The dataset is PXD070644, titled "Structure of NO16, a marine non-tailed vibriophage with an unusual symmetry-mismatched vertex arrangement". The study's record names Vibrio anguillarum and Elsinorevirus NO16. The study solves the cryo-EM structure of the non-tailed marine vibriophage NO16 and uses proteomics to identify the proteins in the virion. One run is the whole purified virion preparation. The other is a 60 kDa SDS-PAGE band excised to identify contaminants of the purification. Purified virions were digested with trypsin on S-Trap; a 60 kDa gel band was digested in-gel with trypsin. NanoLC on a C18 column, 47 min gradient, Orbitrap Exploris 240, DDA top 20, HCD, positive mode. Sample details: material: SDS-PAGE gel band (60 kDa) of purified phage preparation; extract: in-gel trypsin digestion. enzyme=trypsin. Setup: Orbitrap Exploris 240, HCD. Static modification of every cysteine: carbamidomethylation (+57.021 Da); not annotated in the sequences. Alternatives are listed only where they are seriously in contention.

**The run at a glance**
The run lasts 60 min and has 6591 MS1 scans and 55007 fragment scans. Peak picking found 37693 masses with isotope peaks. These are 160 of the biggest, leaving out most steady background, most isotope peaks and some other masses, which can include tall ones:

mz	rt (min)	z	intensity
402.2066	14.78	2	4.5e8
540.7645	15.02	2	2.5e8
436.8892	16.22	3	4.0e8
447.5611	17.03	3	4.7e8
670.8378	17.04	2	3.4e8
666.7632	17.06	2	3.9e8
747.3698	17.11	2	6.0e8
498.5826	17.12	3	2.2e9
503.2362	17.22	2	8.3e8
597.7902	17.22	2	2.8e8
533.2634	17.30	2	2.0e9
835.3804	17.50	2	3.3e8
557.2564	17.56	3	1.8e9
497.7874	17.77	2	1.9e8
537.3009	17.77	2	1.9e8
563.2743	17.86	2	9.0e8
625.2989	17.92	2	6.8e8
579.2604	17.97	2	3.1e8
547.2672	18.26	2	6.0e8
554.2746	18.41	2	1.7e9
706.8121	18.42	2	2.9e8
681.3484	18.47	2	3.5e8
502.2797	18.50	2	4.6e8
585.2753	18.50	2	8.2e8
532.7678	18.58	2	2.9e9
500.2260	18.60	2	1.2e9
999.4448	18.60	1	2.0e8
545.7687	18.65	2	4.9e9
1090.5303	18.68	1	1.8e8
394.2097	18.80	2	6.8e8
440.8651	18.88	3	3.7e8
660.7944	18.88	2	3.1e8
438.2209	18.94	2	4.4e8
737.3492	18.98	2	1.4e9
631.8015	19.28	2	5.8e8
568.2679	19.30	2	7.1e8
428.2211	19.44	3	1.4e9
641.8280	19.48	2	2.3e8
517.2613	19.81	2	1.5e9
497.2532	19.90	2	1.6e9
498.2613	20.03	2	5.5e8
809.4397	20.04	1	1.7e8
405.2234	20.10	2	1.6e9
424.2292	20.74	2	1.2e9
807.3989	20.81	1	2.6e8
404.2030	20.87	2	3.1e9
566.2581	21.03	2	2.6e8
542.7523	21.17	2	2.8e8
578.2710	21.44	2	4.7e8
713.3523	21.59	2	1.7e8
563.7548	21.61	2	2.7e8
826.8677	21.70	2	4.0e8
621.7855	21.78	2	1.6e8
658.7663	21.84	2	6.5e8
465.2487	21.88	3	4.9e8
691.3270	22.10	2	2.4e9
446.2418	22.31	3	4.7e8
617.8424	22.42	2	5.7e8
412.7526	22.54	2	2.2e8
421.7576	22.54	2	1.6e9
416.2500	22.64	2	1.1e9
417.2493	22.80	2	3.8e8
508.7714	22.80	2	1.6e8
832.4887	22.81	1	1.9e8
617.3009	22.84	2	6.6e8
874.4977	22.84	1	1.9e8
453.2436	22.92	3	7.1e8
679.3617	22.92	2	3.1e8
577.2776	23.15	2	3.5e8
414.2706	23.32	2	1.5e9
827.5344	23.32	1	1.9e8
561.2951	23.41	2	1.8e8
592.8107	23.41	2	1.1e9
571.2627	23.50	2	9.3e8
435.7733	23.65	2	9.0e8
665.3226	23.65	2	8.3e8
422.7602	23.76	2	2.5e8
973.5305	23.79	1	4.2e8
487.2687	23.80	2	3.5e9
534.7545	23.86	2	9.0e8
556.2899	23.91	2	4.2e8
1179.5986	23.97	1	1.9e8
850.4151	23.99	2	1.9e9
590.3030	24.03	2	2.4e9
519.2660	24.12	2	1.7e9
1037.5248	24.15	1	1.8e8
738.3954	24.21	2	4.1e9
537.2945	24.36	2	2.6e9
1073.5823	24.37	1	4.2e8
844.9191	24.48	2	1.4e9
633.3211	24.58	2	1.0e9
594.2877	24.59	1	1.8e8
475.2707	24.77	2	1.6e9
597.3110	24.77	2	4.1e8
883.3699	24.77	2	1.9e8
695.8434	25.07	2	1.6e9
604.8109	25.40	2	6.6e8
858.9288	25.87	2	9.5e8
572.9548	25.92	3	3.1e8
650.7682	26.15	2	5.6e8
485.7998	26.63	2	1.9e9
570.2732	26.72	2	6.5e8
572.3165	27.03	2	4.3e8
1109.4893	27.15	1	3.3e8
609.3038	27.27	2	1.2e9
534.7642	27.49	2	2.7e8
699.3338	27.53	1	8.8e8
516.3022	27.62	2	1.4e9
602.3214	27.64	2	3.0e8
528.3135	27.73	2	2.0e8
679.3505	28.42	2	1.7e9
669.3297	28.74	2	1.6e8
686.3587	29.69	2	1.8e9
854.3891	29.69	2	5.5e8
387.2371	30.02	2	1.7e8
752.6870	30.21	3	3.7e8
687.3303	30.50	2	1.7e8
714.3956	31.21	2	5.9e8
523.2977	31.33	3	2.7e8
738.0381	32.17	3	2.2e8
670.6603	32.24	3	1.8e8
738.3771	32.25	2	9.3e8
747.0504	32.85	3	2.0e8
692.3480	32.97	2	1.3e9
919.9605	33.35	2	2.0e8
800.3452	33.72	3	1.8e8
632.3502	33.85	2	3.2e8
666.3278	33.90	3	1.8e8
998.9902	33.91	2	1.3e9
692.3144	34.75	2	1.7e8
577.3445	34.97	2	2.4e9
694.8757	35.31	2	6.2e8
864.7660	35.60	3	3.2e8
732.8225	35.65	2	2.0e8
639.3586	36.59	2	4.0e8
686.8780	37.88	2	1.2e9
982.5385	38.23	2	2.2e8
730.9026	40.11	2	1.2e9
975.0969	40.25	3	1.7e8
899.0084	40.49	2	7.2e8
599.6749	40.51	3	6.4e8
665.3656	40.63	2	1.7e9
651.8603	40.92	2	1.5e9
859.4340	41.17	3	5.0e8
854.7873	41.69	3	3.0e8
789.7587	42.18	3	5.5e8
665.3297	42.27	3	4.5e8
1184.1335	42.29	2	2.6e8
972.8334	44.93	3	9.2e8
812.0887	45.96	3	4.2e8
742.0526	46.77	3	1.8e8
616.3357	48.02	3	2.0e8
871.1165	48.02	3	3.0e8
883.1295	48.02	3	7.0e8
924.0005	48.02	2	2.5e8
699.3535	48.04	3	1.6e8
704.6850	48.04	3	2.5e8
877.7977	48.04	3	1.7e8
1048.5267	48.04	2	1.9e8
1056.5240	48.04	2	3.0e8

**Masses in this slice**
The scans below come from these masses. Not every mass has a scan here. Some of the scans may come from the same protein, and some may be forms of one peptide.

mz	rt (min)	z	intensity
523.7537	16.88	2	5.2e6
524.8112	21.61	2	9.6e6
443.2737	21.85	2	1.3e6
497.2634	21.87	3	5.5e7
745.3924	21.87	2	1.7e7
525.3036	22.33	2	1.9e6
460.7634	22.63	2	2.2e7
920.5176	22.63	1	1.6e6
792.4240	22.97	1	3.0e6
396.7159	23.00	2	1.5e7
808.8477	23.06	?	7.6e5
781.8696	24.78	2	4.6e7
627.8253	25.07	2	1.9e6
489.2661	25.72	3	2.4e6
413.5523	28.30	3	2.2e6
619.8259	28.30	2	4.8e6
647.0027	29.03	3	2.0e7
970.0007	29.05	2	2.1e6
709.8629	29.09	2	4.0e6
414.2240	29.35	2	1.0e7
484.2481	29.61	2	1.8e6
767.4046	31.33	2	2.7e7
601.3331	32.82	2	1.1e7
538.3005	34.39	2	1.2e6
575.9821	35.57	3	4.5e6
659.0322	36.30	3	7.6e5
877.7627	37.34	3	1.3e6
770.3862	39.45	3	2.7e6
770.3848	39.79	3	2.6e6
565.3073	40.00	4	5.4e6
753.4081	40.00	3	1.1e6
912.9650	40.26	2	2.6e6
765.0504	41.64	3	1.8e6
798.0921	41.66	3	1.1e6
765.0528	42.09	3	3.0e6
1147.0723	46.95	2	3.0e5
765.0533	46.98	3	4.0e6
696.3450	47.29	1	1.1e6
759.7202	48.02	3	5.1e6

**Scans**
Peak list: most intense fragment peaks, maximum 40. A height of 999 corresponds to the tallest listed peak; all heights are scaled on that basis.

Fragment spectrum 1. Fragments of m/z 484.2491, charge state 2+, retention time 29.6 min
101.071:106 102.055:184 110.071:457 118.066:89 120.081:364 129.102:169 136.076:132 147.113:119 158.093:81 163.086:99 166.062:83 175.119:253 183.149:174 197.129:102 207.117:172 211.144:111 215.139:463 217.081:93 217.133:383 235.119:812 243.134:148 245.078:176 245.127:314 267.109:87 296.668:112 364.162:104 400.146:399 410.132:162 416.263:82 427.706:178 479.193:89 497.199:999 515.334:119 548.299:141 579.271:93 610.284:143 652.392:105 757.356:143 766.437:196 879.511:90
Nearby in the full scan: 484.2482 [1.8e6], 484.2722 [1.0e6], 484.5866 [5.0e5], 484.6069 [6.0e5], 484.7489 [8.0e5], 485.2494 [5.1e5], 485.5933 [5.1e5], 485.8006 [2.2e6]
Fragment annotation:
102.055	imm. E
110.071	imm. H
120.081	imm. F
183.149	a2
211.144	b2
245.078	y2-H2O
364.162	int. PHE
400.146	y3
427.706	y7^2+
479.193	y4-H2O
497.199	y4
610.284	y5
757.356	y6
Proposed sequence: LPFIPHED, almost certain, 99%
From: Dihydrolipoyl dehydrogenase (lpdA, A0A191W1L6)

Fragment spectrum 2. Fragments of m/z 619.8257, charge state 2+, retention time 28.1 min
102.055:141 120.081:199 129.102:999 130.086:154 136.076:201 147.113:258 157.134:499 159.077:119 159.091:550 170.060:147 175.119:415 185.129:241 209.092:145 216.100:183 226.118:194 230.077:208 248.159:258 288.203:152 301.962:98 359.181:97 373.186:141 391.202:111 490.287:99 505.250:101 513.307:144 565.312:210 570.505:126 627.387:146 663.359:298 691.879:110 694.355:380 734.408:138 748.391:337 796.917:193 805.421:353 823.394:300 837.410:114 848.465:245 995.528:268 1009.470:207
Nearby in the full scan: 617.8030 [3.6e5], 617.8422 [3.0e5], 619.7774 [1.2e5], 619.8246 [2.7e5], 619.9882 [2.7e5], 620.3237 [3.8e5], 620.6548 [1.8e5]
Fragment annotation:
102.055	imm. E
120.081	imm. F
129.102	y1-H2O
130.086	y1-NH3
147.113	y1
226.118	b2-H2O
248.159	y2
373.186	b3-H2O
391.202	b3
490.287	y4
505.250	b4
734.408	y6
848.465	y7
995.528	y8
Proposed sequence: DKFNLMLETK, almost certain, 99%
From: Dihydrolipoyl dehydrogenase (lpdA, A0A191W1L6)
Further peaks fit a co-eluting peptide: DNWEELYNR (2+), giving y1 175.119, b2 230.077, y4 565.312, y5 694.355, y6 823.394, y7 1009.470

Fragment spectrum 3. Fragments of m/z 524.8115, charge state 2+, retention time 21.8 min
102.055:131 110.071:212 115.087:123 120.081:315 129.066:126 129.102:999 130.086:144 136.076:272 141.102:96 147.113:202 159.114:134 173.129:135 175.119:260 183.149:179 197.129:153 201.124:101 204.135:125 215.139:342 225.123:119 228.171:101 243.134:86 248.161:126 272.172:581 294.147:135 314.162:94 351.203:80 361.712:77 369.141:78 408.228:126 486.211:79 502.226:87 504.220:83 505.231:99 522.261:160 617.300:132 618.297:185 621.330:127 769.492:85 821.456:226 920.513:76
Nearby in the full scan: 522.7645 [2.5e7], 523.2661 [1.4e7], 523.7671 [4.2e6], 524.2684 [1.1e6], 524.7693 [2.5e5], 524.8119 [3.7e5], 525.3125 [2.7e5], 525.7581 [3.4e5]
Fragment annotation:
120.081	imm. F
129.102	y1-H2O
130.086	y1-NH3
147.113	y1
204.135	y2
228.171	b2
351.203	y3
408.228	y4
505.231	y5-NH3
522.261	y5
621.330	y6
821.456	y8
920.513	y9
Proposed sequence: KVTVVNGFGK, almost certain, 99%
From: Dihydrolipoyl dehydrogenase (lpdA, A0A191W1L6)

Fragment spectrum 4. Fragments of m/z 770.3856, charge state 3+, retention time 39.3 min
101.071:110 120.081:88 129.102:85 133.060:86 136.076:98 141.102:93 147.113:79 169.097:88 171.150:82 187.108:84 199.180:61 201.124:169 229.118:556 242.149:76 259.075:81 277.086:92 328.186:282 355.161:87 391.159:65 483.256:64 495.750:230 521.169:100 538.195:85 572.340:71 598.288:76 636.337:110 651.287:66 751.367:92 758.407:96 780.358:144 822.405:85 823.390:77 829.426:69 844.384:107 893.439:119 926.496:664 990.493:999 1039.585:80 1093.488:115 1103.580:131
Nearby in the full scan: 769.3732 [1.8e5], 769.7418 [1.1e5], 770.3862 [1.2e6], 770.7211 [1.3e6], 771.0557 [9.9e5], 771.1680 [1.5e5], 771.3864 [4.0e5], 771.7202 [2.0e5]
Fragment annotation:
101.071	imm. Q
120.081	imm. F
129.102	y1-H2O
141.102	int. PA-CO
147.113	y1
169.097	int. PA
201.124	a2
229.118	b2
242.149	int. QL
259.075	int. EM(+15.99)-H2O
277.086	int. EM(+15.99)
328.186	b3
355.161	int. PAAD
391.159	int. FDQ
483.256	int. PAADK
495.750	y9^2+
538.195	int. M(+15.99)FDQ
572.340	y5-CH4SO
598.288	int. PAADKD
636.337	y5
751.367	y6
758.407	y7-CH4SO
822.405	y7
893.439	y8
926.496	y9-CH4SO
990.493	y9
1039.585	y10-CH4SO
1093.488	b9
1103.580	y10
Proposed sequence: IDVVEM(+15.99)FDQLIPAADKDM(+15.99)VK, almost certain, 99%
From: Dihydrolipoyl dehydrogenase (lpdA, A0A191W1L6)

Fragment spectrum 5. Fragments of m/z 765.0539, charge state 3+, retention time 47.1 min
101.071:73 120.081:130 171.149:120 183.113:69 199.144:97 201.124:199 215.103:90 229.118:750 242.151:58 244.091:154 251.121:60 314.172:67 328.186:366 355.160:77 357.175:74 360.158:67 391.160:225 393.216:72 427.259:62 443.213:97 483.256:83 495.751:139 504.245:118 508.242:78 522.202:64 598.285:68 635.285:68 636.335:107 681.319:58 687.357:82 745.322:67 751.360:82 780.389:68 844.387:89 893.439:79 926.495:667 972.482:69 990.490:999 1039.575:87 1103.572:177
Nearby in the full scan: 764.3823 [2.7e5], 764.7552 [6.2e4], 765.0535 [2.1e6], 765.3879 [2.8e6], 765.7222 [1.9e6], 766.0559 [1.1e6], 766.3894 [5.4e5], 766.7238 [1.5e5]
Compared with scan 4, the neutral mass is about 16.00 Da lighter. The peaks in common include that scan's b2, b3, y5, y6, y8, y9, y9^2+ and y10.
Fragment annotation:
101.071	imm. Q
120.081	imm. F
171.149	int. VV-CO
199.144	int. VV
201.124	a2
215.103	int. DV
229.118	b2
242.151	int. QL
244.091	int. DQ
314.172	int. DVV
328.186	b3
355.160	int. PAAD
357.175	int. DQL
360.158	int. VEM
391.160	int. FDQ
393.216	y3
443.213	int. DVVE
483.256	int. PAADK
495.751	y9^2+
504.245	int. FDQL
508.242	y4
522.202	int. MFDQ
598.285	int. PAADKD
636.335	y5
751.360	y6
893.439	y8
926.495	y9-CH4SO
972.482	y9-H2O
990.490	y9
1039.575	y10-CH4SO
1103.572	y10
Proposed sequence: IDVVEMFDQLIPAADKDM(+15.99)VK, almost certain, 99%
From: Dihydrolipoyl dehydrogenase (lpdA, A0A191W1L6)

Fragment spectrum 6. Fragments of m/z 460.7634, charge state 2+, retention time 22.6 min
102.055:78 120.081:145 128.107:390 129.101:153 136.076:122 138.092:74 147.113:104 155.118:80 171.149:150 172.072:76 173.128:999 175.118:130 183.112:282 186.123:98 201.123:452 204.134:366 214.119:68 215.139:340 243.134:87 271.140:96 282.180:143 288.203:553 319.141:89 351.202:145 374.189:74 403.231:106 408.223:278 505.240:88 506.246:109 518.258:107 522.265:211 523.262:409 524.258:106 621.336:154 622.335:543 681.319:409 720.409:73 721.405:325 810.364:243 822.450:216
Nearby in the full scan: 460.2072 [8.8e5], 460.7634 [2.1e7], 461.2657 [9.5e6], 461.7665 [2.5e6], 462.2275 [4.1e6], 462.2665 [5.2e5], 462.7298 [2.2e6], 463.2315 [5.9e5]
Against scan 3, the neutral mass is about 128.10 Da lighter. Shared peaks include scan 3's y1, y2, y3, y4, y5 and y6.
Fragment annotation:
120.081	imm. F
129.101	y1-H2O
147.113	y1
173.128	a2
183.112	b2-H2O
186.123	y2-H2O
201.123	b2
204.134	y2
271.140	int. VNG
282.180	b3-H2O
319.141	int. NGF
351.202	y3
408.223	y4
505.240	y5-NH3
522.265	y5
621.336	y6
720.409	y7
Proposed sequence: VTVVNGFGK, almost certain, 99%
From: Dihydrolipoyl dehydrogenase (lpdA, A0A191W1L6)

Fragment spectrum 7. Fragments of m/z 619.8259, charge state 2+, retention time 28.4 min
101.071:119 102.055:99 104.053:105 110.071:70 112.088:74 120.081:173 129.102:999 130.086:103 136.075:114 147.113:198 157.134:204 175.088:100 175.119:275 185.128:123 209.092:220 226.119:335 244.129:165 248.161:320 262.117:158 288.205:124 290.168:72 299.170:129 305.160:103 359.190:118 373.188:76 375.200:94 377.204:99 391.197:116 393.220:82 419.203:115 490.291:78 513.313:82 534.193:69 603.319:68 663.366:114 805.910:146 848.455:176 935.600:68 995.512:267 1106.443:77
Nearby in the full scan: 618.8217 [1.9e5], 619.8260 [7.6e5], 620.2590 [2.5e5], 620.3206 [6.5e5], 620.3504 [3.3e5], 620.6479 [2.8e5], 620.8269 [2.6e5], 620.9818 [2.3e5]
The same precursor as scan 2 and at about the same time. Shared peaks include that scan's b3, y1, y2, y4 and y7.
Fragment annotation:
102.055	imm. E
104.053	imm. M
120.081	imm. F
129.102	y1-H2O
130.086	y1-NH3
147.113	y1
226.119	b2-H2O
244.129	b2
248.161	y2
359.190	y3-H2O
373.188	b3-H2O
375.200	int. FNL
377.204	y3
391.197	b3
490.291	y4
603.319	y5-H2O
848.455	y7
Proposed sequence: DKFNLMLETK, almost certain, 99%
From: Dihydrolipoyl dehydrogenase (lpdA, A0A191W1L6)

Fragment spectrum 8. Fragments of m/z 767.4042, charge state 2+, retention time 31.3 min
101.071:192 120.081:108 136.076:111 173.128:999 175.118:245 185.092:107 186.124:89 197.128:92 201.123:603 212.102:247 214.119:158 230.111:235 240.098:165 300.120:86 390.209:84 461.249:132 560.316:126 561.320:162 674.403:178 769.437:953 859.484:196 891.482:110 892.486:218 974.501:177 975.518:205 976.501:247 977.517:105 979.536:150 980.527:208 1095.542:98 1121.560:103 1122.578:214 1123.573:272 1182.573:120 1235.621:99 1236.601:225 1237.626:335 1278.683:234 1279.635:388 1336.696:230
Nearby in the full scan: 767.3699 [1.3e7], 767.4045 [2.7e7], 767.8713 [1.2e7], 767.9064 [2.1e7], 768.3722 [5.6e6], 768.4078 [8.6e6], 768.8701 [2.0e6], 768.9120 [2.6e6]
Fragment annotation:
120.081	imm. F
173.128	a2
175.118	y1
201.123	b2
390.209	y4
461.249	y5
560.316	y6
974.501	b9
Proposed sequence: TVVNFDNAIVAAGSR, more likely than not, 80%
From: Dihydrolipoyl dehydrogenase (lpdA, A0A191W1L6), if the peptide is right

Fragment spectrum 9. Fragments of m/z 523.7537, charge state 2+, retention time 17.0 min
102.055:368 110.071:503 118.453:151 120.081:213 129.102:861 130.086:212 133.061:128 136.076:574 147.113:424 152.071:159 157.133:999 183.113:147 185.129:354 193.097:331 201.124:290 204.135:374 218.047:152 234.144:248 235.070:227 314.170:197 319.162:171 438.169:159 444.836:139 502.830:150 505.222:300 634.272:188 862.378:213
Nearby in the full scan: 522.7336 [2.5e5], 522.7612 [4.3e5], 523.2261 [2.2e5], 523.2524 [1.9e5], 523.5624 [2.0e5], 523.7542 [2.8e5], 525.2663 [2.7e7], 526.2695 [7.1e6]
Fragment annotation:
102.055	imm. E
129.102	y1-H2O
130.086	y1-NH3
147.113	y1
157.133	a2
185.129	b2
204.135	y2
314.170	b3
319.162	y3
505.222	y5
634.272	y6
862.378	y8
Proposed sequence: AIEVEGEDGK, almost certain, 99%
From: Dihydrolipoyl dehydrogenase (lpdA, A0A191W1L6)

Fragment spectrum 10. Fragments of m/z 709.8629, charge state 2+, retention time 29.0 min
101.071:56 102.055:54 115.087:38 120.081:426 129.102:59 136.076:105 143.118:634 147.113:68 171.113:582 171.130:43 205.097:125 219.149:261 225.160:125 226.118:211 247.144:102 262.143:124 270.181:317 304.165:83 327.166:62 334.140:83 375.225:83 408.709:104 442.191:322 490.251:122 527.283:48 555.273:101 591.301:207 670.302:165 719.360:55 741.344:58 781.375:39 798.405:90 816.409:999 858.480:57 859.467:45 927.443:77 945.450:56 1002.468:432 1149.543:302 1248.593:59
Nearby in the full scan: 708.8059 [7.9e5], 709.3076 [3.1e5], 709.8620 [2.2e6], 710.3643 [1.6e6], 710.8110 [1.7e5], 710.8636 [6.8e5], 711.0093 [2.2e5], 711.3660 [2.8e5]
Fragment annotation:
101.071	imm. Q
102.055	imm. E
120.081	imm. F
129.102	y1-H2O
143.118	a2
147.113	y1
171.113	b2
205.097	int. FG
219.149	int. VF-CO
226.118	int. PQ
247.144	int. VF
262.143	y2
270.181	b3
304.165	int. VFG
327.166	int. PQT
334.140	int. FGE
375.225	y3
408.709	y7^2+
442.191	int. PQTD
490.251	y4
555.273	int. PQTDI
591.301	y5
670.302	int. PQTDID
719.360	y6
798.405	y7-H2O
816.409	y7
927.443	y8-H2O
945.450	y8
1002.468	y9
1149.543	y10
1248.593	y11
Proposed sequence: GIVFGEPQTDIDK, almost certain, 99%
From: Dihydrolipoyl dehydrogenase (lpdA, A0A191W1L6)

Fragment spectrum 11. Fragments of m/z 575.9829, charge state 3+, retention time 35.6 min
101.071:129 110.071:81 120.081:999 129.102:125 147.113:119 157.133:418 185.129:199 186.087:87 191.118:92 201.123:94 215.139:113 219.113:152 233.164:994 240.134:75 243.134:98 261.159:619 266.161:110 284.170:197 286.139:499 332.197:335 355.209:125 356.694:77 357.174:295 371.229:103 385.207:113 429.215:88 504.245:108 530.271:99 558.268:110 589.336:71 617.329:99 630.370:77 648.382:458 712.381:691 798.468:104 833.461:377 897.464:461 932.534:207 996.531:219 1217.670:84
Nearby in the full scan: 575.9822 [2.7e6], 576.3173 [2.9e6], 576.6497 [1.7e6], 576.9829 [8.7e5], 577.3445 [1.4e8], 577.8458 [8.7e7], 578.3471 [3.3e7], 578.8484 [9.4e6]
Fragment annotation:
101.071	imm. Q
110.071	imm. H
120.081	imm. F
129.102	y1-H2O
147.113	y1
157.133	int. AI-CO
185.129	int. AI
186.087	int. GQ
191.118	int. FA-CO
219.113	int. FA
233.164	a2
261.159	b2
266.161	y2-H2O
284.170	y2
286.139	int. IGD
332.197	b3
355.209	y3
356.694	y6^2+
357.174	int. AIGD
385.207	int. GDIV
429.215	int. PM(+15.99)LA
589.336	a6
617.329	b6
648.382	y6-CH4SO
712.381	y6
833.461	y8-CH4SO
897.464	y8
932.534	y9-CH4SO
996.531	y9
1217.670	y12-CH4SO
Proposed sequence: IFAIGDIVGQPM(+15.99)LAHK, almost certain, 99%
From: Dihydrolipoyl dehydrogenase (lpdA, A0A191W1L6)

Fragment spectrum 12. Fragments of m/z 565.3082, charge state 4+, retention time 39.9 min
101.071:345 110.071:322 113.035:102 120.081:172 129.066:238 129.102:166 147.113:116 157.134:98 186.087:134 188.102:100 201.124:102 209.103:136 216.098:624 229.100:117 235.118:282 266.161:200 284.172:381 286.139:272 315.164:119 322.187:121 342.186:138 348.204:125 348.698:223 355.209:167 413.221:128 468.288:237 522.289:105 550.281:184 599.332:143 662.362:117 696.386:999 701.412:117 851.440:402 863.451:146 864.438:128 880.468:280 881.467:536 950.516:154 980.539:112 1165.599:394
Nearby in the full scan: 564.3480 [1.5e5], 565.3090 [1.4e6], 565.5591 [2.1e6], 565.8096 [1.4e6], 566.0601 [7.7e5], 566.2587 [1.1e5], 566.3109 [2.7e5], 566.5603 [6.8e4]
Relative to scan 11, this peptide measures about 532.28 Da heavier. Shared peaks include scan 11's y1, y2 and y3.
Fragment annotation:
101.071	imm. Q
110.071	imm. H
120.081	imm. F
129.102	y1-H2O
147.113	y1
186.087	int. GQ
188.102	a2
209.103	int. AH
216.098	b2
229.100	int. PM
235.118	int. PH
266.161	y2-H2O
284.172	y2
286.139	int. IGD
315.164	b3
322.187	int. LAH
342.186	int. PML
348.204	int. PHI
348.698	y6^2+
355.209	y3
413.221	int. PMLA
468.288	y4
550.281	int. PMLAH
599.332	y5
662.362	b6
696.386	y6
864.438	y8-NH3
880.468	b8
881.467	y8
980.539	y9
1165.599	b11
Proposed sequence: TNVPHIFAIGDIVGQPMLAHK, almost certain, 99%
From: Dihydrolipoyl dehydrogenase (lpdA, A0A191W1L6)

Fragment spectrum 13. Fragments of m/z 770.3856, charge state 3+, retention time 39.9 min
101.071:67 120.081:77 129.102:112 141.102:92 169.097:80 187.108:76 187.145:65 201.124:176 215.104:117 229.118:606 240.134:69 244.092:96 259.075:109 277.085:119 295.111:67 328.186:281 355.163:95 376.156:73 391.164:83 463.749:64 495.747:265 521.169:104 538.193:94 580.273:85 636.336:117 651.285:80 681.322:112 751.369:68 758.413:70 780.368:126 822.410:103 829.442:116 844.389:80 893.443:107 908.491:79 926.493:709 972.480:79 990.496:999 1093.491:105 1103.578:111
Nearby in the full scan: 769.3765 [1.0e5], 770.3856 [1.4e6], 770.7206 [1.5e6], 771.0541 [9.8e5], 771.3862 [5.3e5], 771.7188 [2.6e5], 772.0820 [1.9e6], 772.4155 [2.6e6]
Same precursor as scan 4. The peaks in common include scan 4's b9, y5, y6, y7, y8, y9, y9^2+ and y10.
Fragment annotation:
101.071	imm. Q
120.081	imm. F
129.102	y1-H2O
141.102	int. PA-CO
169.097	int. PA
187.108	int. DV-CO
201.124	a2
215.104	int. DV
229.118	b2
240.134	int. PAA
244.092	int. DQ
259.075	int. EM(+15.99)-H2O
277.085	int. EM(+15.99)
295.111	int. M(+15.99)F
328.186	b3
355.163	int. PAAD
376.156	int. VEM(+15.99)
391.164	int. FDQ
463.749	y9-CH4SO^2+
495.747	y9^2+
636.336	y5
751.369	y6
822.410	y7
829.442	y8-CH4SO
893.443	y8
926.493	y9-CH4SO
972.480	y9-H2O
990.496	y9
1093.491	b9
1103.578	y10
Proposed sequence: IDVVEM(+15.99)FDQLIPAADKDM(+15.99)VK, highly likely, 90%
From: Dihydrolipoyl dehydrogenase (lpdA, A0A191W1L6)

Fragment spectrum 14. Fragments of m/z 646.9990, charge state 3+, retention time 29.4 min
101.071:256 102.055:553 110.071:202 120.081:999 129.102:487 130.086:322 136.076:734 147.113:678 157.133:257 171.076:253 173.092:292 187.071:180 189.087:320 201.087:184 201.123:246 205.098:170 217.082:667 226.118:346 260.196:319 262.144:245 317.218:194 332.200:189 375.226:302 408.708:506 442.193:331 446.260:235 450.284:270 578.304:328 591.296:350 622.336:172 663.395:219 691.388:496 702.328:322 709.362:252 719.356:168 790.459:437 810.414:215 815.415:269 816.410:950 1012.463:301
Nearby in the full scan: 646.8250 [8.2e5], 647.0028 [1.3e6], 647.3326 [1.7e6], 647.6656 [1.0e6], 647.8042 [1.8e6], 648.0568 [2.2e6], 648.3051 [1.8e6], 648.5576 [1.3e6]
Against scan 10, this peptide measures about 520.26 Da heavier. Shared peaks include scan 10's y1, y3, y5, y6, y7 and y7^2+. Moved by the same mass: scan 10's b2 to 691.388 (b7 here), b3 to 790.459 (b8 here).
Fragment annotation:
101.071	imm. Q
102.055	imm. E
110.071	imm. H
120.081	imm. F
129.102	y1-H2O
130.086	y1-NH3
147.113	y1
157.133	a2
187.071	int. GE
189.087	int. TD-CO
205.098	int. FG
217.082	int. TD
226.118	int. PQ
375.226	y3
408.708	y7^2+
442.193	int. PQTD
578.304	b6
591.296	y5
663.395	a7
691.388	b7
702.328	y6-NH3
719.356	y6
790.459	b8
816.410	y7
Proposed sequence: ALAQHGIVFGEPQTDIDK, almost certain, 99%
From: Dihydrolipoyl dehydrogenase (lpdA, A0A191W1L6)

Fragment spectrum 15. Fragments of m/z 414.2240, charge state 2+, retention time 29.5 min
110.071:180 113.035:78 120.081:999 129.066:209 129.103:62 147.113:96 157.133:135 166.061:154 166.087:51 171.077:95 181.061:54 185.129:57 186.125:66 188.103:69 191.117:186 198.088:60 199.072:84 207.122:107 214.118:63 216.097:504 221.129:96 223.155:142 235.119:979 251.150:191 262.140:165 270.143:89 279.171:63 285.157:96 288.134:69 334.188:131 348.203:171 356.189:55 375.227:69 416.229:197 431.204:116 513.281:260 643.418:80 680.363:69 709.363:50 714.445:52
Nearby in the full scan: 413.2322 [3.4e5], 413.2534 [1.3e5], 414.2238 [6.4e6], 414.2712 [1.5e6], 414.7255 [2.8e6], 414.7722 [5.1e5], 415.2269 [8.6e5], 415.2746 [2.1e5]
Fragment annotation:
110.071	imm. H
120.081	imm. F
166.087	y1
188.103	a2
198.088	b2-H2O
199.072	b2-NH3
216.097	b2
279.171	y2
334.188	int. VPH
348.203	int. PHI
416.229	y3
513.281	y4
709.363	y6-NH3
Proposed sequence: TNVPHIF, almost certain, 98%
From: Dihydrolipoyl dehydrogenase (lpdA, A0A191W1L6)

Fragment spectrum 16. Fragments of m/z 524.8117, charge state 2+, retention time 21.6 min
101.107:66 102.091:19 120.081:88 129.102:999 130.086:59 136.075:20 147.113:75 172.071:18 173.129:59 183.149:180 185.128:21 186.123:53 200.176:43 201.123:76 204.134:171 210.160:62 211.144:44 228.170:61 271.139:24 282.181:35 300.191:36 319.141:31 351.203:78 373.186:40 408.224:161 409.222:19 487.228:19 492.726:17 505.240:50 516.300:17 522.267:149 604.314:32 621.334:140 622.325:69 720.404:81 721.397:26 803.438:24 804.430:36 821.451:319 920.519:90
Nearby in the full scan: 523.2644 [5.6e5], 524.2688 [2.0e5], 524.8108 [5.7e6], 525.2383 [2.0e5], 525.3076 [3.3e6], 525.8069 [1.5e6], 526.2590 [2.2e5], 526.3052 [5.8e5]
Same precursor as scan 3 and at about the same time. The peaks in common include that scan's y1, y2, y3, y4, y5, y6, y8 and y9.
Fragment annotation:
101.107	a1
120.081	imm. F
129.102	y1-H2O
130.086	y1-NH3
147.113	y1
172.071	int. NG
173.129	int. VT-CO
186.123	y2-H2O
200.176	a2
201.123	int. VT
204.134	y2
210.160	b2-H2O
211.144	b2-NH3
228.170	b2
271.139	int. VNG
282.181	int. VTV-H2O
300.191	int. VTV
319.141	int. NGF
351.203	y3
408.224	y4
505.240	y5-NH3
516.300	parent-NH3^2+
522.267	y5
604.314	y6-NH3
621.334	y6
720.404	y7
803.438	y8-H2O
804.430	y8-NH3
821.451	y8
920.519	y9
Proposed sequence: KVTVVNGFGK, almost certain, 99%
From: Dihydrolipoyl dehydrogenase (lpdA, A0A191W1L6)

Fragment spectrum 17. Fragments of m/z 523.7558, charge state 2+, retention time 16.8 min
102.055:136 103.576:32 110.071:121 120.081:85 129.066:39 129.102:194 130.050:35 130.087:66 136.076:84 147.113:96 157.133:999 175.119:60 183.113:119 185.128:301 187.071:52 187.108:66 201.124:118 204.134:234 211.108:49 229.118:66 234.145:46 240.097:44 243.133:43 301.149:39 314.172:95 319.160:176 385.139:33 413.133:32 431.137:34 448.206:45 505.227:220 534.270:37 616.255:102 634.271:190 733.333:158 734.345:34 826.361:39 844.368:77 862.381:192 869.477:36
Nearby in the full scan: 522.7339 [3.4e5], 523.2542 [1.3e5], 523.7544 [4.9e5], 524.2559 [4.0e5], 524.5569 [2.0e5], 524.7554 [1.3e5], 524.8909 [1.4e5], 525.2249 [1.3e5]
Same precursor as scan 9 and at about the same time. The peaks in common include scan 9's b2, b3, y1, y2, y3, y5, y6 and y8.
Fragment annotation:
102.055	imm. E
129.102	y1-H2O
130.087	y1-NH3
147.113	y1
157.133	a2
185.128	b2
187.071	int. EG
187.108	y2-NH3
201.124	int. EV-CO
204.134	y2
211.108	int. EV-H2O
229.118	int. EV
243.133	int. IE
301.149	y3-H2O
314.172	b3
319.160	y3
448.206	y4
505.227	y5
616.255	y6-H2O
634.271	y6
733.333	y7
844.368	y8-H2O
862.381	y8
Proposed sequence: AIEVEGEDGK, almost certain, 99%
From: Dihydrolipoyl dehydrogenase (lpdA, A0A191W1L6)

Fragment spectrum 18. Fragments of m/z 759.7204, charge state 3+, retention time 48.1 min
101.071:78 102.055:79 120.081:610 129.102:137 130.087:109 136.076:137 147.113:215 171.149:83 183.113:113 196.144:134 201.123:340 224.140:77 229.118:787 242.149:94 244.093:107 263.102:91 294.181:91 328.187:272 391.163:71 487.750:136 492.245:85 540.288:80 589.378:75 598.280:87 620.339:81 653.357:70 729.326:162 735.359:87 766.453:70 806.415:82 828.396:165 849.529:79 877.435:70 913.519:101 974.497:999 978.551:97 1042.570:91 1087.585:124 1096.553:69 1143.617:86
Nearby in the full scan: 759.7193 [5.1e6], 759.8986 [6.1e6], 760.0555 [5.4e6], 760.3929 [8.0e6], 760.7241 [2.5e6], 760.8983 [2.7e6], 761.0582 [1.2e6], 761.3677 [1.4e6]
Relative to scan 5, the neutral mass is about 16.00 Da lighter. Shared peaks include that scan's b2 and b3. Moved by the same mass: that scan's y4 to 492.245, y5 to 620.339, y6 to 735.359, y8 to 877.435, y9 to 974.497.
Fragment annotation:
101.071	imm. Q
102.055	imm. E
120.081	imm. F
129.102	y1-H2O
130.087	y1-NH3
147.113	y1
201.123	a2
229.118	b2
242.149	int. QL
244.093	int. DQ
263.102	int. FD
328.187	b3
391.163	int. FDQ
487.750	y9^2+
492.245	y4
598.280	int. PAADKD
620.339	y5
735.359	y6
806.415	y7
877.435	y8
974.497	y9
1087.585	y10
Proposed sequence: IDVVEMFDQLIPAADKDMVK, almost certain, 99%
From: Dihydrolipoyl dehydrogenase (lpdA, A0A191W1L6)

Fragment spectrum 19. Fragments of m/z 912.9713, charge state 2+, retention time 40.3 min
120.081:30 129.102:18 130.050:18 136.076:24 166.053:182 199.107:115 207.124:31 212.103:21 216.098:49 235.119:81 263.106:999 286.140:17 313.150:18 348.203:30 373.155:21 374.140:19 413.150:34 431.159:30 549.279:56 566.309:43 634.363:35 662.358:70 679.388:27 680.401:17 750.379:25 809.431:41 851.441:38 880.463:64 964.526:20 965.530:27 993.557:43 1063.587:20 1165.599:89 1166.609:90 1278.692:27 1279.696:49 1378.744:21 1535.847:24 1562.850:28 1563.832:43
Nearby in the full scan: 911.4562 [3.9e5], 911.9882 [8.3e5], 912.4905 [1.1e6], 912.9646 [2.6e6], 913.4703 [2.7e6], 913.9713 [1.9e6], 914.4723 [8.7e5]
Compared with scan 12, the neutral mass is about 433.28 Da lighter. Shared peaks include scan 12's b2, b6, b8 and b11. Moved by the same mass: that scan's y5 to 166.053 (y1 here), y6 to 263.106 (y2 here).
Fragment annotation:
120.081	imm. F
166.053	y1
199.107	y2-CH4SO
207.124	int. PH-CO
216.098	b2
235.119	int. PH
263.106	y2
286.140	int. IGD
348.203	int. PHI
373.155	y3-H2O
374.140	y3-NH3
431.159	y4-NH3
549.279	b5
566.309	int. PHIFA
634.363	a6
662.358	b6
679.388	int. PHIFAI
809.431	b7
880.463	b8
993.557	b9
1165.599	b11
1166.609	b11 13C
1278.692	b12
1562.850	b15
Proposed sequence: TNVPHIFAIGDIVGQPM(+15.99), almost certain, 99%
From: Dihydrolipoyl dehydrogenase (lpdA, A0A191W1L6)

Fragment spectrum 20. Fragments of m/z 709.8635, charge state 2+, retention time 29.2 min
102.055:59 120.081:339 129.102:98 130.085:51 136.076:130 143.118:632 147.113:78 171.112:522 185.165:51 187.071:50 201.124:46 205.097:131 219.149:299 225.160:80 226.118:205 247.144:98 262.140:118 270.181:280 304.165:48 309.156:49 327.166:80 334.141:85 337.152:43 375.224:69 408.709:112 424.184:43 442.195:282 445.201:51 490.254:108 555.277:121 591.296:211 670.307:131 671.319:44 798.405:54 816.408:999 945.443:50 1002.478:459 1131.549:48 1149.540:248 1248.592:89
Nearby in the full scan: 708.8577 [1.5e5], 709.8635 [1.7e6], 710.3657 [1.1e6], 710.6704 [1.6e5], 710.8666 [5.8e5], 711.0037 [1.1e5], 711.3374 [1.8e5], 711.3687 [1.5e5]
Same precursor as scan 10 and at about the same time. Recurring here: scan 10's y3, y4, y5, y7, y7^2+, y8, y9 and y10.
Fragment annotation:
102.055	imm. E
120.081	imm. F
129.102	y1-H2O
130.085	y1-NH3
143.118	a2
147.113	y1
171.112	b2
187.071	int. GE
205.097	int. FG
219.149	int. VF-CO
226.118	int. PQ
247.144	int. VF
262.140	y2
270.181	b3
304.165	int. VFG
309.156	int. PQT-H2O
327.166	int. PQT
334.141	int. FGE
375.224	y3
408.709	y7^2+
442.195	int. PQTD
490.254	y4
555.277	int. PQTDI
591.296	y5
670.307	int. PQTDID
798.405	y7-H2O
816.408	y7
945.443	y8
1002.478	y9
1149.540	y10
Proposed sequence: GIVFGEPQTDIDK, almost certain, 99%
From: Dihydrolipoyl dehydrogenase (lpdA, A0A191W1L6)

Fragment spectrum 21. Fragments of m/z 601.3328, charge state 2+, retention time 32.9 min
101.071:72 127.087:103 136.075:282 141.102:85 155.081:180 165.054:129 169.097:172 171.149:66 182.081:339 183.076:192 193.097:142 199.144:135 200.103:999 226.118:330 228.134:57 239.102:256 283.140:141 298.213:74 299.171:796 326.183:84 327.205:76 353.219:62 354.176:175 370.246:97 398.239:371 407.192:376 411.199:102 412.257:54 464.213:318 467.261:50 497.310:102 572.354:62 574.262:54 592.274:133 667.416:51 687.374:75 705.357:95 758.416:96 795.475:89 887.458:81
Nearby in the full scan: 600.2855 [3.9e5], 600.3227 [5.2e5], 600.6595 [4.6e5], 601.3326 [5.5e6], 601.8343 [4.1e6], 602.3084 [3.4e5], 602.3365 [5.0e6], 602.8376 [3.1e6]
Fragment annotation:
101.071	imm. Q
127.087	int. GP-CO
136.075	imm. Y
141.102	int. PA-CO
155.081	int. GP
169.097	int. PA
171.149	int. VV-CO
182.081	y1
183.076	b2-NH3
199.144	int. VV
200.103	b2
226.118	int. AGP
228.134	int. QV
239.102	y2
283.140	int. GAGP
298.213	int. VVV
299.171	b3
327.205	int. QVV
370.246	a4
398.239	b4
407.192	y4
464.213	y5
497.310	b5
592.274	y7
667.416	b7
705.357	y8
795.475	b9
Proposed sequence: AQVVVLGAGPAGY, almost certain, 99%
From: Dihydrolipoyl dehydrogenase (lpdA, A0A191W1L6)

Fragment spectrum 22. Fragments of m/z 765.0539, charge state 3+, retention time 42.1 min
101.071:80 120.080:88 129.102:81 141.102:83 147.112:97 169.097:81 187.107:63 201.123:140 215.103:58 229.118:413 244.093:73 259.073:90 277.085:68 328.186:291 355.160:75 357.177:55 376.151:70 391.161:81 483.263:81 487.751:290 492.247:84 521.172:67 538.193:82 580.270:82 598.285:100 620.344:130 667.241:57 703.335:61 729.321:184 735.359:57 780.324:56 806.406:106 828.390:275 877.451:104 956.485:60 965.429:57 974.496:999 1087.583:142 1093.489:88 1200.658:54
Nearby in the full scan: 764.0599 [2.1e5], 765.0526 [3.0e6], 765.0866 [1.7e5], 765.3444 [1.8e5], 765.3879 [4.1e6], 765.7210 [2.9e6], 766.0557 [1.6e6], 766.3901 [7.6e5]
Compared with scan 4, this peptide measures about 16.00 Da lighter. Shared peaks include scan 4's b2, b3, b9 and y1. Moved by the same mass: that scan's y5 to 620.344, y6 to 735.359, y7 to 806.406, y8 to 877.451, y9 to 974.496.
Fragment annotation:
101.071	imm. Q
120.080	imm. F
129.102	y1-H2O
141.102	int. PA-CO
147.112	y1
169.097	int. PA
187.107	int. DV-CO
201.123	a2
215.103	int. DV
229.118	b2
244.093	int. DQ
259.073	int. EM(+15.99)-H2O
277.085	int. EM(+15.99)
328.186	b3
355.160	int. PAAD
357.177	int. DQL
376.151	int. VEM(+15.99)
391.161	int. FDQ
487.751	y9^2+
492.247	y4
538.193	int. M(+15.99)FDQ
598.285	int. PAADKD
620.344	y5
703.335	b6
735.359	y6
806.406	y7
877.451	y8
956.485	y9-H2O
965.429	b8
974.496	y9
1087.583	y10
1093.489	b9
1200.658	y11
Proposed sequence: IDVVEM(+15.99)FDQLIPAADKDMVK, almost certain, 99%
From: Dihydrolipoyl dehydrogenase (lpdA, A0A191W1L6)

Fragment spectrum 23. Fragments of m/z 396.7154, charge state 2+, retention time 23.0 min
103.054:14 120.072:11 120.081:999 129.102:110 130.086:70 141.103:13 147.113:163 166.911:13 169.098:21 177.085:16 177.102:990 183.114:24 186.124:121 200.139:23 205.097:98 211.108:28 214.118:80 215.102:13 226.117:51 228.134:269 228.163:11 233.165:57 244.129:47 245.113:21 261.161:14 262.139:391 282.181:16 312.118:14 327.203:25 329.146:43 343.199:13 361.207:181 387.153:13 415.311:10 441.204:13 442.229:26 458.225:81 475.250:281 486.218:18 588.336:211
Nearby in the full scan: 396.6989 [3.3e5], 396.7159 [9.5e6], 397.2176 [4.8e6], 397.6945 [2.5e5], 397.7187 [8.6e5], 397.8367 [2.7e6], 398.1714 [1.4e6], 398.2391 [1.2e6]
Fragment annotation:
120.081	imm. F
129.102	y1-H2O
130.086	y1-NH3
147.113	y1
177.102	a2
186.124	int. NV-CO
200.139	int. IN-CO
205.097	b2
214.118	int. NV
215.102	int. VD
228.134	int. IN
233.165	int. FI-CO
244.129	y2-H2O
245.113	y2-NH3
261.161	int. FI
262.139	y2
327.203	int. INV
329.146	int. NVD
343.199	y3-H2O
361.207	y3
442.229	int. INVD
458.225	y4-NH3
475.250	y4
588.336	y5
Proposed sequence: GFINVDK, almost certain, 99%
From: Dihydrolipoyl dehydrogenase (lpdA, A0A191W1L6)

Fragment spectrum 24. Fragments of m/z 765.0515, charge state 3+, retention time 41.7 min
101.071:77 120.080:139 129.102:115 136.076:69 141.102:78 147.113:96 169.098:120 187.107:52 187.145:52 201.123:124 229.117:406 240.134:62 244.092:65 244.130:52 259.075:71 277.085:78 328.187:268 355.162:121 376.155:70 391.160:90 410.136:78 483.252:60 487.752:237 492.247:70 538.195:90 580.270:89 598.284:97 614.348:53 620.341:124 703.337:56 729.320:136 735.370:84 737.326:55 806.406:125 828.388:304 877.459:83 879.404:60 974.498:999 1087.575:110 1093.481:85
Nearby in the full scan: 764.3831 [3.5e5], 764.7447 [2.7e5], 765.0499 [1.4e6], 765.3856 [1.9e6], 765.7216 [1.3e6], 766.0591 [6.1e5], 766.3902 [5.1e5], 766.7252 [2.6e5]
The same precursor as scan 22 and at about the same time. Shared peaks include that scan's y1, y4, y5, y6, y7, y9, y9^2+ and y10.
Fragment annotation:
101.071	imm. Q
120.080	imm. F
129.102	y1-H2O
141.102	int. PA-CO
147.113	y1
169.098	int. PA
201.123	a2
229.117	b2
240.134	int. PAA
244.092	int. DQ
244.130	int. DK
259.075	int. EM(+15.99)-H2O
277.085	int. EM(+15.99)
328.187	b3
355.162	int. PAAD
376.155	int. VEM(+15.99)
391.160	int. FDQ
410.136	int. M(+15.99)FD
483.252	int. PAADK
487.752	y9^2+
492.247	y4
538.195	int. M(+15.99)FDQ
598.284	int. PAADKD
620.341	y5
703.337	b6
735.370	y6
806.406	y7
974.498	y9
1087.575	y10
1093.481	b9
Proposed sequence: IDVVEM(+15.99)FDQLIPAADKDMVK, almost certain, 99%
From: Dihydrolipoyl dehydrogenase (lpdA, A0A191W1L6)

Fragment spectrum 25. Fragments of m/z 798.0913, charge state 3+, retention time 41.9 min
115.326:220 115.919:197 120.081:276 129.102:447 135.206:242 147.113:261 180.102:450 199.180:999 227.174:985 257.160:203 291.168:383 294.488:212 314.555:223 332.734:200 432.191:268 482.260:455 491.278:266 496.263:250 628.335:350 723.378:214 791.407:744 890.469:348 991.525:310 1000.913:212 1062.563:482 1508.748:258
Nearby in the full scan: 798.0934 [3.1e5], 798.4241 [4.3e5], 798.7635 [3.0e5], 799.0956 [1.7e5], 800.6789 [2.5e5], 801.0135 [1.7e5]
Fragment annotation:
129.102	y1-H2O
147.113	y1
199.180	a2
227.174	b2
291.168	y3
491.278	y5
496.263	y9^2+
628.335	y6
791.407	y7
890.469	y8
991.525	y9
1062.563	y10
1508.748	y14
Proposed sequence: LLIM(+15.99)GGGIIGLEM(+15.99)ATVYHSLGSK, highly likely, 90%
From: Dihydrolipoyl dehydrogenase (lpdA, A0A191W1L6)

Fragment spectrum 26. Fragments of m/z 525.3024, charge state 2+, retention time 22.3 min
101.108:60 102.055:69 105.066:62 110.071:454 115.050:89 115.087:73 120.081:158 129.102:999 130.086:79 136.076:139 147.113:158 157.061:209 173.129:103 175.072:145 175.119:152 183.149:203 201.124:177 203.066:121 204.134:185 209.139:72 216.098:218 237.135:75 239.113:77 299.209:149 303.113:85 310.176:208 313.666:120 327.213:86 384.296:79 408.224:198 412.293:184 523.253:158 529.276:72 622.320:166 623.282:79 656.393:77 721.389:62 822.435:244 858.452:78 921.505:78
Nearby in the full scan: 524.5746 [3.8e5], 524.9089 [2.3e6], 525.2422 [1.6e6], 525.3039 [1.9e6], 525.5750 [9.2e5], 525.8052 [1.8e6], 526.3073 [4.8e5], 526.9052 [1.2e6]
Compared with scan 16, the neutral mass is about 0.98 Da heavier. Shared peaks include scan 16's y1, y2 and y4. Moved by the same mass: scan 16's y5 to 523.253, y6 to 622.320, y7 to 721.389, y8 to 822.435, y9 to 921.505.
Fragment annotation:
101.108	a1
120.081	imm. F
129.102	y1-H2O
130.086	y1-NH3
147.113	y1
204.134	y2
408.224	y4
523.253	y5
622.320	y6
721.389	y7
822.435	y8
921.505	y9
Proposed sequence: KVTVVN(+0.98)GFGK, almost certain, 99%
From: Dihydrolipoyl dehydrogenase (lpdA, A0A191W1L6)

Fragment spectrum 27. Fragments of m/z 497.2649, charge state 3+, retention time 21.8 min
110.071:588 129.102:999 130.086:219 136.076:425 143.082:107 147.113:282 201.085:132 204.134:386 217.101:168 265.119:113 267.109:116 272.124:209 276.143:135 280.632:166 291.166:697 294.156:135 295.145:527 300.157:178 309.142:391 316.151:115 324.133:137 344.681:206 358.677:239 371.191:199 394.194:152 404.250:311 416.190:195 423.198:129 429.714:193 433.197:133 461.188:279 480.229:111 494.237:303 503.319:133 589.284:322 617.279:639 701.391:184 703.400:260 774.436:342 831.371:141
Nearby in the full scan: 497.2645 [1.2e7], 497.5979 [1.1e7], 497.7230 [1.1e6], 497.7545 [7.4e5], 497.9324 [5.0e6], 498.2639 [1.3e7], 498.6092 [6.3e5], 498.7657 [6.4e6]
Fragment annotation:
110.071	imm. H
129.102	a2
130.086	y1-NH3
143.082	int. AA
147.113	y1
201.085	int. AE
204.134	y2
267.109	int. HE
272.124	int. AAE
276.143	b3-H2O
291.166	y3
294.156	b3
300.157	int. AEV
309.142	b6^2+
324.133	int. HEG
358.677	b7^2+
371.191	int. VAAE
394.194	b8^2+
404.250	y4
423.198	b4
429.714	b9^2+
461.188	int. HEGH
494.237	b10^2+
503.319	y5
589.284	a6
617.279	b6
703.400	y7
774.436	y8
Proposed sequence: GVHEGHVAAEVISGK, almost certain, 99%
From: Dihydrolipoyl dehydrogenase (lpdA, A0A191W1L6)

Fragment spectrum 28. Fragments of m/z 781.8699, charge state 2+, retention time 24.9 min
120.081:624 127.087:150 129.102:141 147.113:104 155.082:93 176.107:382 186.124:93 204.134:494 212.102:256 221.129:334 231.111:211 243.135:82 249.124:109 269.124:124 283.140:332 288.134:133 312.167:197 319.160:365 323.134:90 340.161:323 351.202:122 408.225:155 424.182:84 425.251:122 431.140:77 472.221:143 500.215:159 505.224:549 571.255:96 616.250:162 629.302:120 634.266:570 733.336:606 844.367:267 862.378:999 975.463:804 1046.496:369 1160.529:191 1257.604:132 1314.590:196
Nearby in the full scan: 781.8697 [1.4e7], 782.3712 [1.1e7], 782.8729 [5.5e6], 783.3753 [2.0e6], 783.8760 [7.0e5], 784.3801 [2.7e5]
Against scan 17, the neutral mass is about 516.23 Da heavier. Recurring here: scan 17's y1, y2, y3, y5, y6, y7 and y8.
Fragment annotation:
120.081	imm. F
127.087	int. GP-CO
129.102	y1-H2O
147.113	y1
155.082	int. GP
186.124	y2-H2O
204.134	y2
212.102	int. PN
221.129	a2
231.111	b2-H2O
243.135	int. IE
249.124	b2
269.124	int. GPN
283.140	int. PNA
288.134	b3-H2O
319.160	y3
340.161	int. GPNA
431.140	int. EGED
500.215	b5-NH3
505.224	y5
571.255	b6-NH3
616.250	y6-H2O
629.302	y12^2+
634.266	y6
733.336	y7
844.367	y8-H2O
862.378	y8
975.463	y9
1046.496	y10
1160.529	y11
1257.604	y12
Proposed sequence: FTGPNAIEVEGEDGK, almost certain, 99%
From: Dihydrolipoyl dehydrogenase (lpdA, A0A191W1L6)

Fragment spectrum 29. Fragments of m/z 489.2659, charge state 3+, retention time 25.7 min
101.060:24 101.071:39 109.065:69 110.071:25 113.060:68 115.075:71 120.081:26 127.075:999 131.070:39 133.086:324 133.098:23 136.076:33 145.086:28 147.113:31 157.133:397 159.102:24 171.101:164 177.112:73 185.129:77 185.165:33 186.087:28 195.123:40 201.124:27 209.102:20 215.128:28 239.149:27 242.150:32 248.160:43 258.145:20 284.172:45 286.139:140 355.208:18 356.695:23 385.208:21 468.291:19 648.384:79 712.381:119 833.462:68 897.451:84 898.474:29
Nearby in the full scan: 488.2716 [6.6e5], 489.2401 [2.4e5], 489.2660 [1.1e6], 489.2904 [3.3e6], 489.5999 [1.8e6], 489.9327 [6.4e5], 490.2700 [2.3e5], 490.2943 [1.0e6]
Against scan 11, this peptide measures about 260.15 Da lighter. Recurring here: scan 11's y1, y2, y3, y6 and y6^2+.
Fragment annotation:
101.071	imm. Q
110.071	imm. H
147.113	y1
157.133	a2
185.129	b2
242.150	b3
284.172	y2
286.139	int. IGD
355.208	y3
356.695	y6^2+
385.208	int. GDIV
468.291	y4
648.384	y6-CH4SO
712.381	y6
833.462	y8-CH4SO
Proposed sequence: AIGDIVGQPM(+15.99)LAHK, highly likely, 95%
From: Dihydrolipoyl dehydrogenase (lpdA, A0A191W1L6)

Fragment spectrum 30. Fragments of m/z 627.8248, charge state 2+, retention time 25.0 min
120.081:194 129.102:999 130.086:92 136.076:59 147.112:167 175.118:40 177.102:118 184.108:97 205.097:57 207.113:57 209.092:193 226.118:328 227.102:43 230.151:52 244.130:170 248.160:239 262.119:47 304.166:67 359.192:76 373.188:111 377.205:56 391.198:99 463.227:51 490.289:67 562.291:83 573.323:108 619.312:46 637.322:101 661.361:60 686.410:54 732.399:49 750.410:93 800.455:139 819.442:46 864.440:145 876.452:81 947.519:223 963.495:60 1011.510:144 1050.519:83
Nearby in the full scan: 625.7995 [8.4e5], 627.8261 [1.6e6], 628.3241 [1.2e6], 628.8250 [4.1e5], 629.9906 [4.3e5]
Compared with scan 7, the neutral mass is about 16.00 Da heavier. Recurring here: that scan's b2, b3, y1, y2, y3 and y4. Shifted by that mass: that scan's y7 to 864.440.
Fragment annotation:
120.081	imm. F
129.102	y1-H2O
130.086	y1-NH3
147.112	y1
226.118	b2-H2O
227.102	b2-NH3
230.151	y2-H2O
244.130	b2
248.160	y2
262.119	int. FN
359.192	y3-H2O
373.188	b3-H2O
377.205	y3
391.198	b3
490.289	y4
573.323	y5-CH4SO
619.312	parent-NH3^2+
637.322	y5
686.410	y6-CH4SO
732.399	y6-H2O
750.410	y6
800.455	y7-CH4SO
864.440	y7
947.519	y8-CH4SO
1011.510	y8
Proposed sequence: DKFNLM(+15.99)LETK, almost certain, 99%
From: Dihydrolipoyl dehydrogenase (lpdA, A0A191W1L6)

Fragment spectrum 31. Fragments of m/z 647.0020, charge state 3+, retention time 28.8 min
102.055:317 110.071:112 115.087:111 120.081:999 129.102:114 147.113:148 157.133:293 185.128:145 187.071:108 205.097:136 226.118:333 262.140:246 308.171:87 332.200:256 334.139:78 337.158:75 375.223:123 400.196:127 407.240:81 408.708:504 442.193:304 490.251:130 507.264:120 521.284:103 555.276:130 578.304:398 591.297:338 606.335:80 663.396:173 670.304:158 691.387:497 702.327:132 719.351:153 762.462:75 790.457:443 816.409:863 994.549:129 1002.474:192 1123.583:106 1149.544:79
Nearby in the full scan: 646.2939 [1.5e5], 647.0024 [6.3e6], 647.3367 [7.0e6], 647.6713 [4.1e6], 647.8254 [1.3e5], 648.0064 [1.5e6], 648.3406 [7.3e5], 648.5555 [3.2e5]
Same precursor as scan 14. Recurring here: scan 14's b7, b8, y1, y3, y5, y6, y7 and y7^2+.
Fragment annotation:
102.055	imm. E
110.071	imm. H
120.081	imm. F
129.102	y1-H2O
147.113	y1
157.133	a2
185.128	b2
187.071	int. GE
205.097	int. FG
226.118	int. PQ
262.140	y2
308.171	int. HGI
334.139	int. FGE
375.223	y3
400.196	y7-NH3^2+
407.240	int. HGIV
408.708	y7^2+
442.193	int. PQTD
490.251	y4
521.284	b5
555.276	int. PQTDI
578.304	b6
591.297	y5
663.396	a7
670.304	int. PQTDID
691.387	b7
702.327	y6-NH3
719.351	y6
762.462	a8
790.457	b8
816.409	y7
994.549	b10
1002.474	y9
1123.583	b11
1149.544	y10
Proposed sequence: ALAQHGIVFGEPQTDIDK, almost certain, 99%
From: Dihydrolipoyl dehydrogenase (lpdA, A0A191W1L6)

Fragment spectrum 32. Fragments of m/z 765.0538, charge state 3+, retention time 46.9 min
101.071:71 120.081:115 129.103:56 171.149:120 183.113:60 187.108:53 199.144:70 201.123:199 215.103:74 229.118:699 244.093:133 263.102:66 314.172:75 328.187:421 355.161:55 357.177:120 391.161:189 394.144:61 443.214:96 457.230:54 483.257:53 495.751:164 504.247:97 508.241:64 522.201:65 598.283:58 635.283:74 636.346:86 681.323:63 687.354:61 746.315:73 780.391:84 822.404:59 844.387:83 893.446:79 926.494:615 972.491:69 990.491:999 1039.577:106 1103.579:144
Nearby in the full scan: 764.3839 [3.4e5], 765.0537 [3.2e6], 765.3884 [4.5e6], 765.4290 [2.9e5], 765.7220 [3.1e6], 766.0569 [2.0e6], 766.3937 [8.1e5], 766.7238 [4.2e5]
The same precursor as scan 5 and at about the same time. Shared peaks include that scan's b2, b3, y4, y5, y8, y9, y9^2+ and y10.
Fragment annotation:
101.071	imm. Q
120.081	imm. F
129.103	y1-H2O
171.149	int. VV-CO
187.108	int. DV-CO
199.144	int. VV
201.123	a2
215.103	int. DV
229.118	b2
244.093	int. DQ
263.102	int. FD
314.172	int. DVV
328.187	b3
355.161	int. PAAD
357.177	int. DQL
391.161	int. FDQ
394.144	int. MFD
443.214	int. DVVE
483.257	int. PAADK
495.751	y9^2+
504.247	int. FDQL
508.241	y4
522.201	int. MFDQ
598.283	int. PAADKD
636.346	y5
822.404	y7
893.446	y8
926.494	y9-CH4SO
972.491	y9-H2O
990.491	y9
1039.577	y10-CH4SO
1103.579	y10
Proposed sequence: IDVVEMFDQLIPAADKDM(+15.99)VK, highly likely, 90%
From: Dihydrolipoyl dehydrogenase (lpdA, A0A191W1L6)

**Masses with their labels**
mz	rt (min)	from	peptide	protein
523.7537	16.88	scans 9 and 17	AIEVEGEDGK	lpdA
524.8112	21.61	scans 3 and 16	KVTVVNGFGK	lpdA
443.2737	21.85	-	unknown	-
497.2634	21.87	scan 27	GVHEGHVAAEVISGK	lpdA
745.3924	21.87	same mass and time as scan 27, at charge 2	GVHEGHVAAEVISGK	lpdA
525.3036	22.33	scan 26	KVTVVN(+0.98)GFGK	lpdA
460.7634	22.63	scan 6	VTVVNGFGK	lpdA
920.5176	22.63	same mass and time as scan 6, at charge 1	VTVVNGFGK	lpdA
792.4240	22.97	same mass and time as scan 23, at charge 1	GFINVDK	lpdA
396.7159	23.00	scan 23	GFINVDK	lpdA
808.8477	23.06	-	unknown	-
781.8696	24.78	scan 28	FTGPNAIEVEGEDGK	lpdA
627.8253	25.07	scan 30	DKFNLM(+15.99)LETK	lpdA
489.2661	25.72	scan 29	AIGDIVGQPM(+15.99)LAHK	lpdA
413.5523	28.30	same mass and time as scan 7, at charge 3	DKFNLMLETK	lpdA
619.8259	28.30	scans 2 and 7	DKFNLMLETK	lpdA
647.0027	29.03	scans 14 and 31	ALAQHGIVFGEPQTDIDK	lpdA
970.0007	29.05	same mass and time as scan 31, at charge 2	ALAQHGIVFGEPQTDIDK	lpdA
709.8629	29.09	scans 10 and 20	GIVFGEPQTDIDK	lpdA
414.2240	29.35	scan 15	TNVPHIF	lpdA
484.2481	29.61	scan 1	LPFIPHED	lpdA
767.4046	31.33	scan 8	TVVNFDNAIVAAGSR (uncertain)	lpdA, if the peptide is right
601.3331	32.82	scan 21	AQVVVLGAGPAGY	lpdA
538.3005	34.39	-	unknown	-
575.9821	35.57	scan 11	IFAIGDIVGQPM(+15.99)LAHK	lpdA
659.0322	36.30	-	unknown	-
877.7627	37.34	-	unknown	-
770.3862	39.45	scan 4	IDVVEM(+15.99)FDQLIPAADKDM(+15.99)VK	lpdA
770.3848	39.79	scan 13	IDVVEM(+15.99)FDQLIPAADKDM(+15.99)VK	lpdA
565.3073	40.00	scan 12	TNVPHIFAIGDIVGQPMLAHK	lpdA
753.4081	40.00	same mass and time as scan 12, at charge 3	TNVPHIFAIGDIVGQPMLAHK	lpdA
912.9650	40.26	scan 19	TNVPHIFAIGDIVGQPM(+15.99)	lpdA
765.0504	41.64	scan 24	IDVVEM(+15.99)FDQLIPAADKDMVK	lpdA
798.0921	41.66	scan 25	LLIM(+15.99)GGGIIGLEM(+15.99)ATVYHSLGSK	lpdA
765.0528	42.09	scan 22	IDVVEM(+15.99)FDQLIPAADKDMVK	lpdA
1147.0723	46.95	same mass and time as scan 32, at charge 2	IDVVEMFDQLIPAADKDM(+15.99)VK	lpdA
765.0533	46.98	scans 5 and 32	IDVVEMFDQLIPAADKDM(+15.99)VK	lpdA
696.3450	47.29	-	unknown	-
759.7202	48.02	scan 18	IDVVEMFDQLIPAADKDMVK	lpdA

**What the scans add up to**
- Scans 1, 2, 3, 4, 5, 6, 7, 9, 10, 11, 12, 13, 14, 15, 16, 17, 18, 19, 20, 21, 22, 23, 24, 25, 26, 27, 28, 29, 30, 31 and 32: 18 peptides of Dihydrolipoyl dehydrogenase (lpdA, A0A191W1L6). These scans cover residues 7-19, 68-85, 109-133, 152-159, 178-220, 228-237, 293-299 and 303-338 of its 475 residues. Scan 8 may belong here too.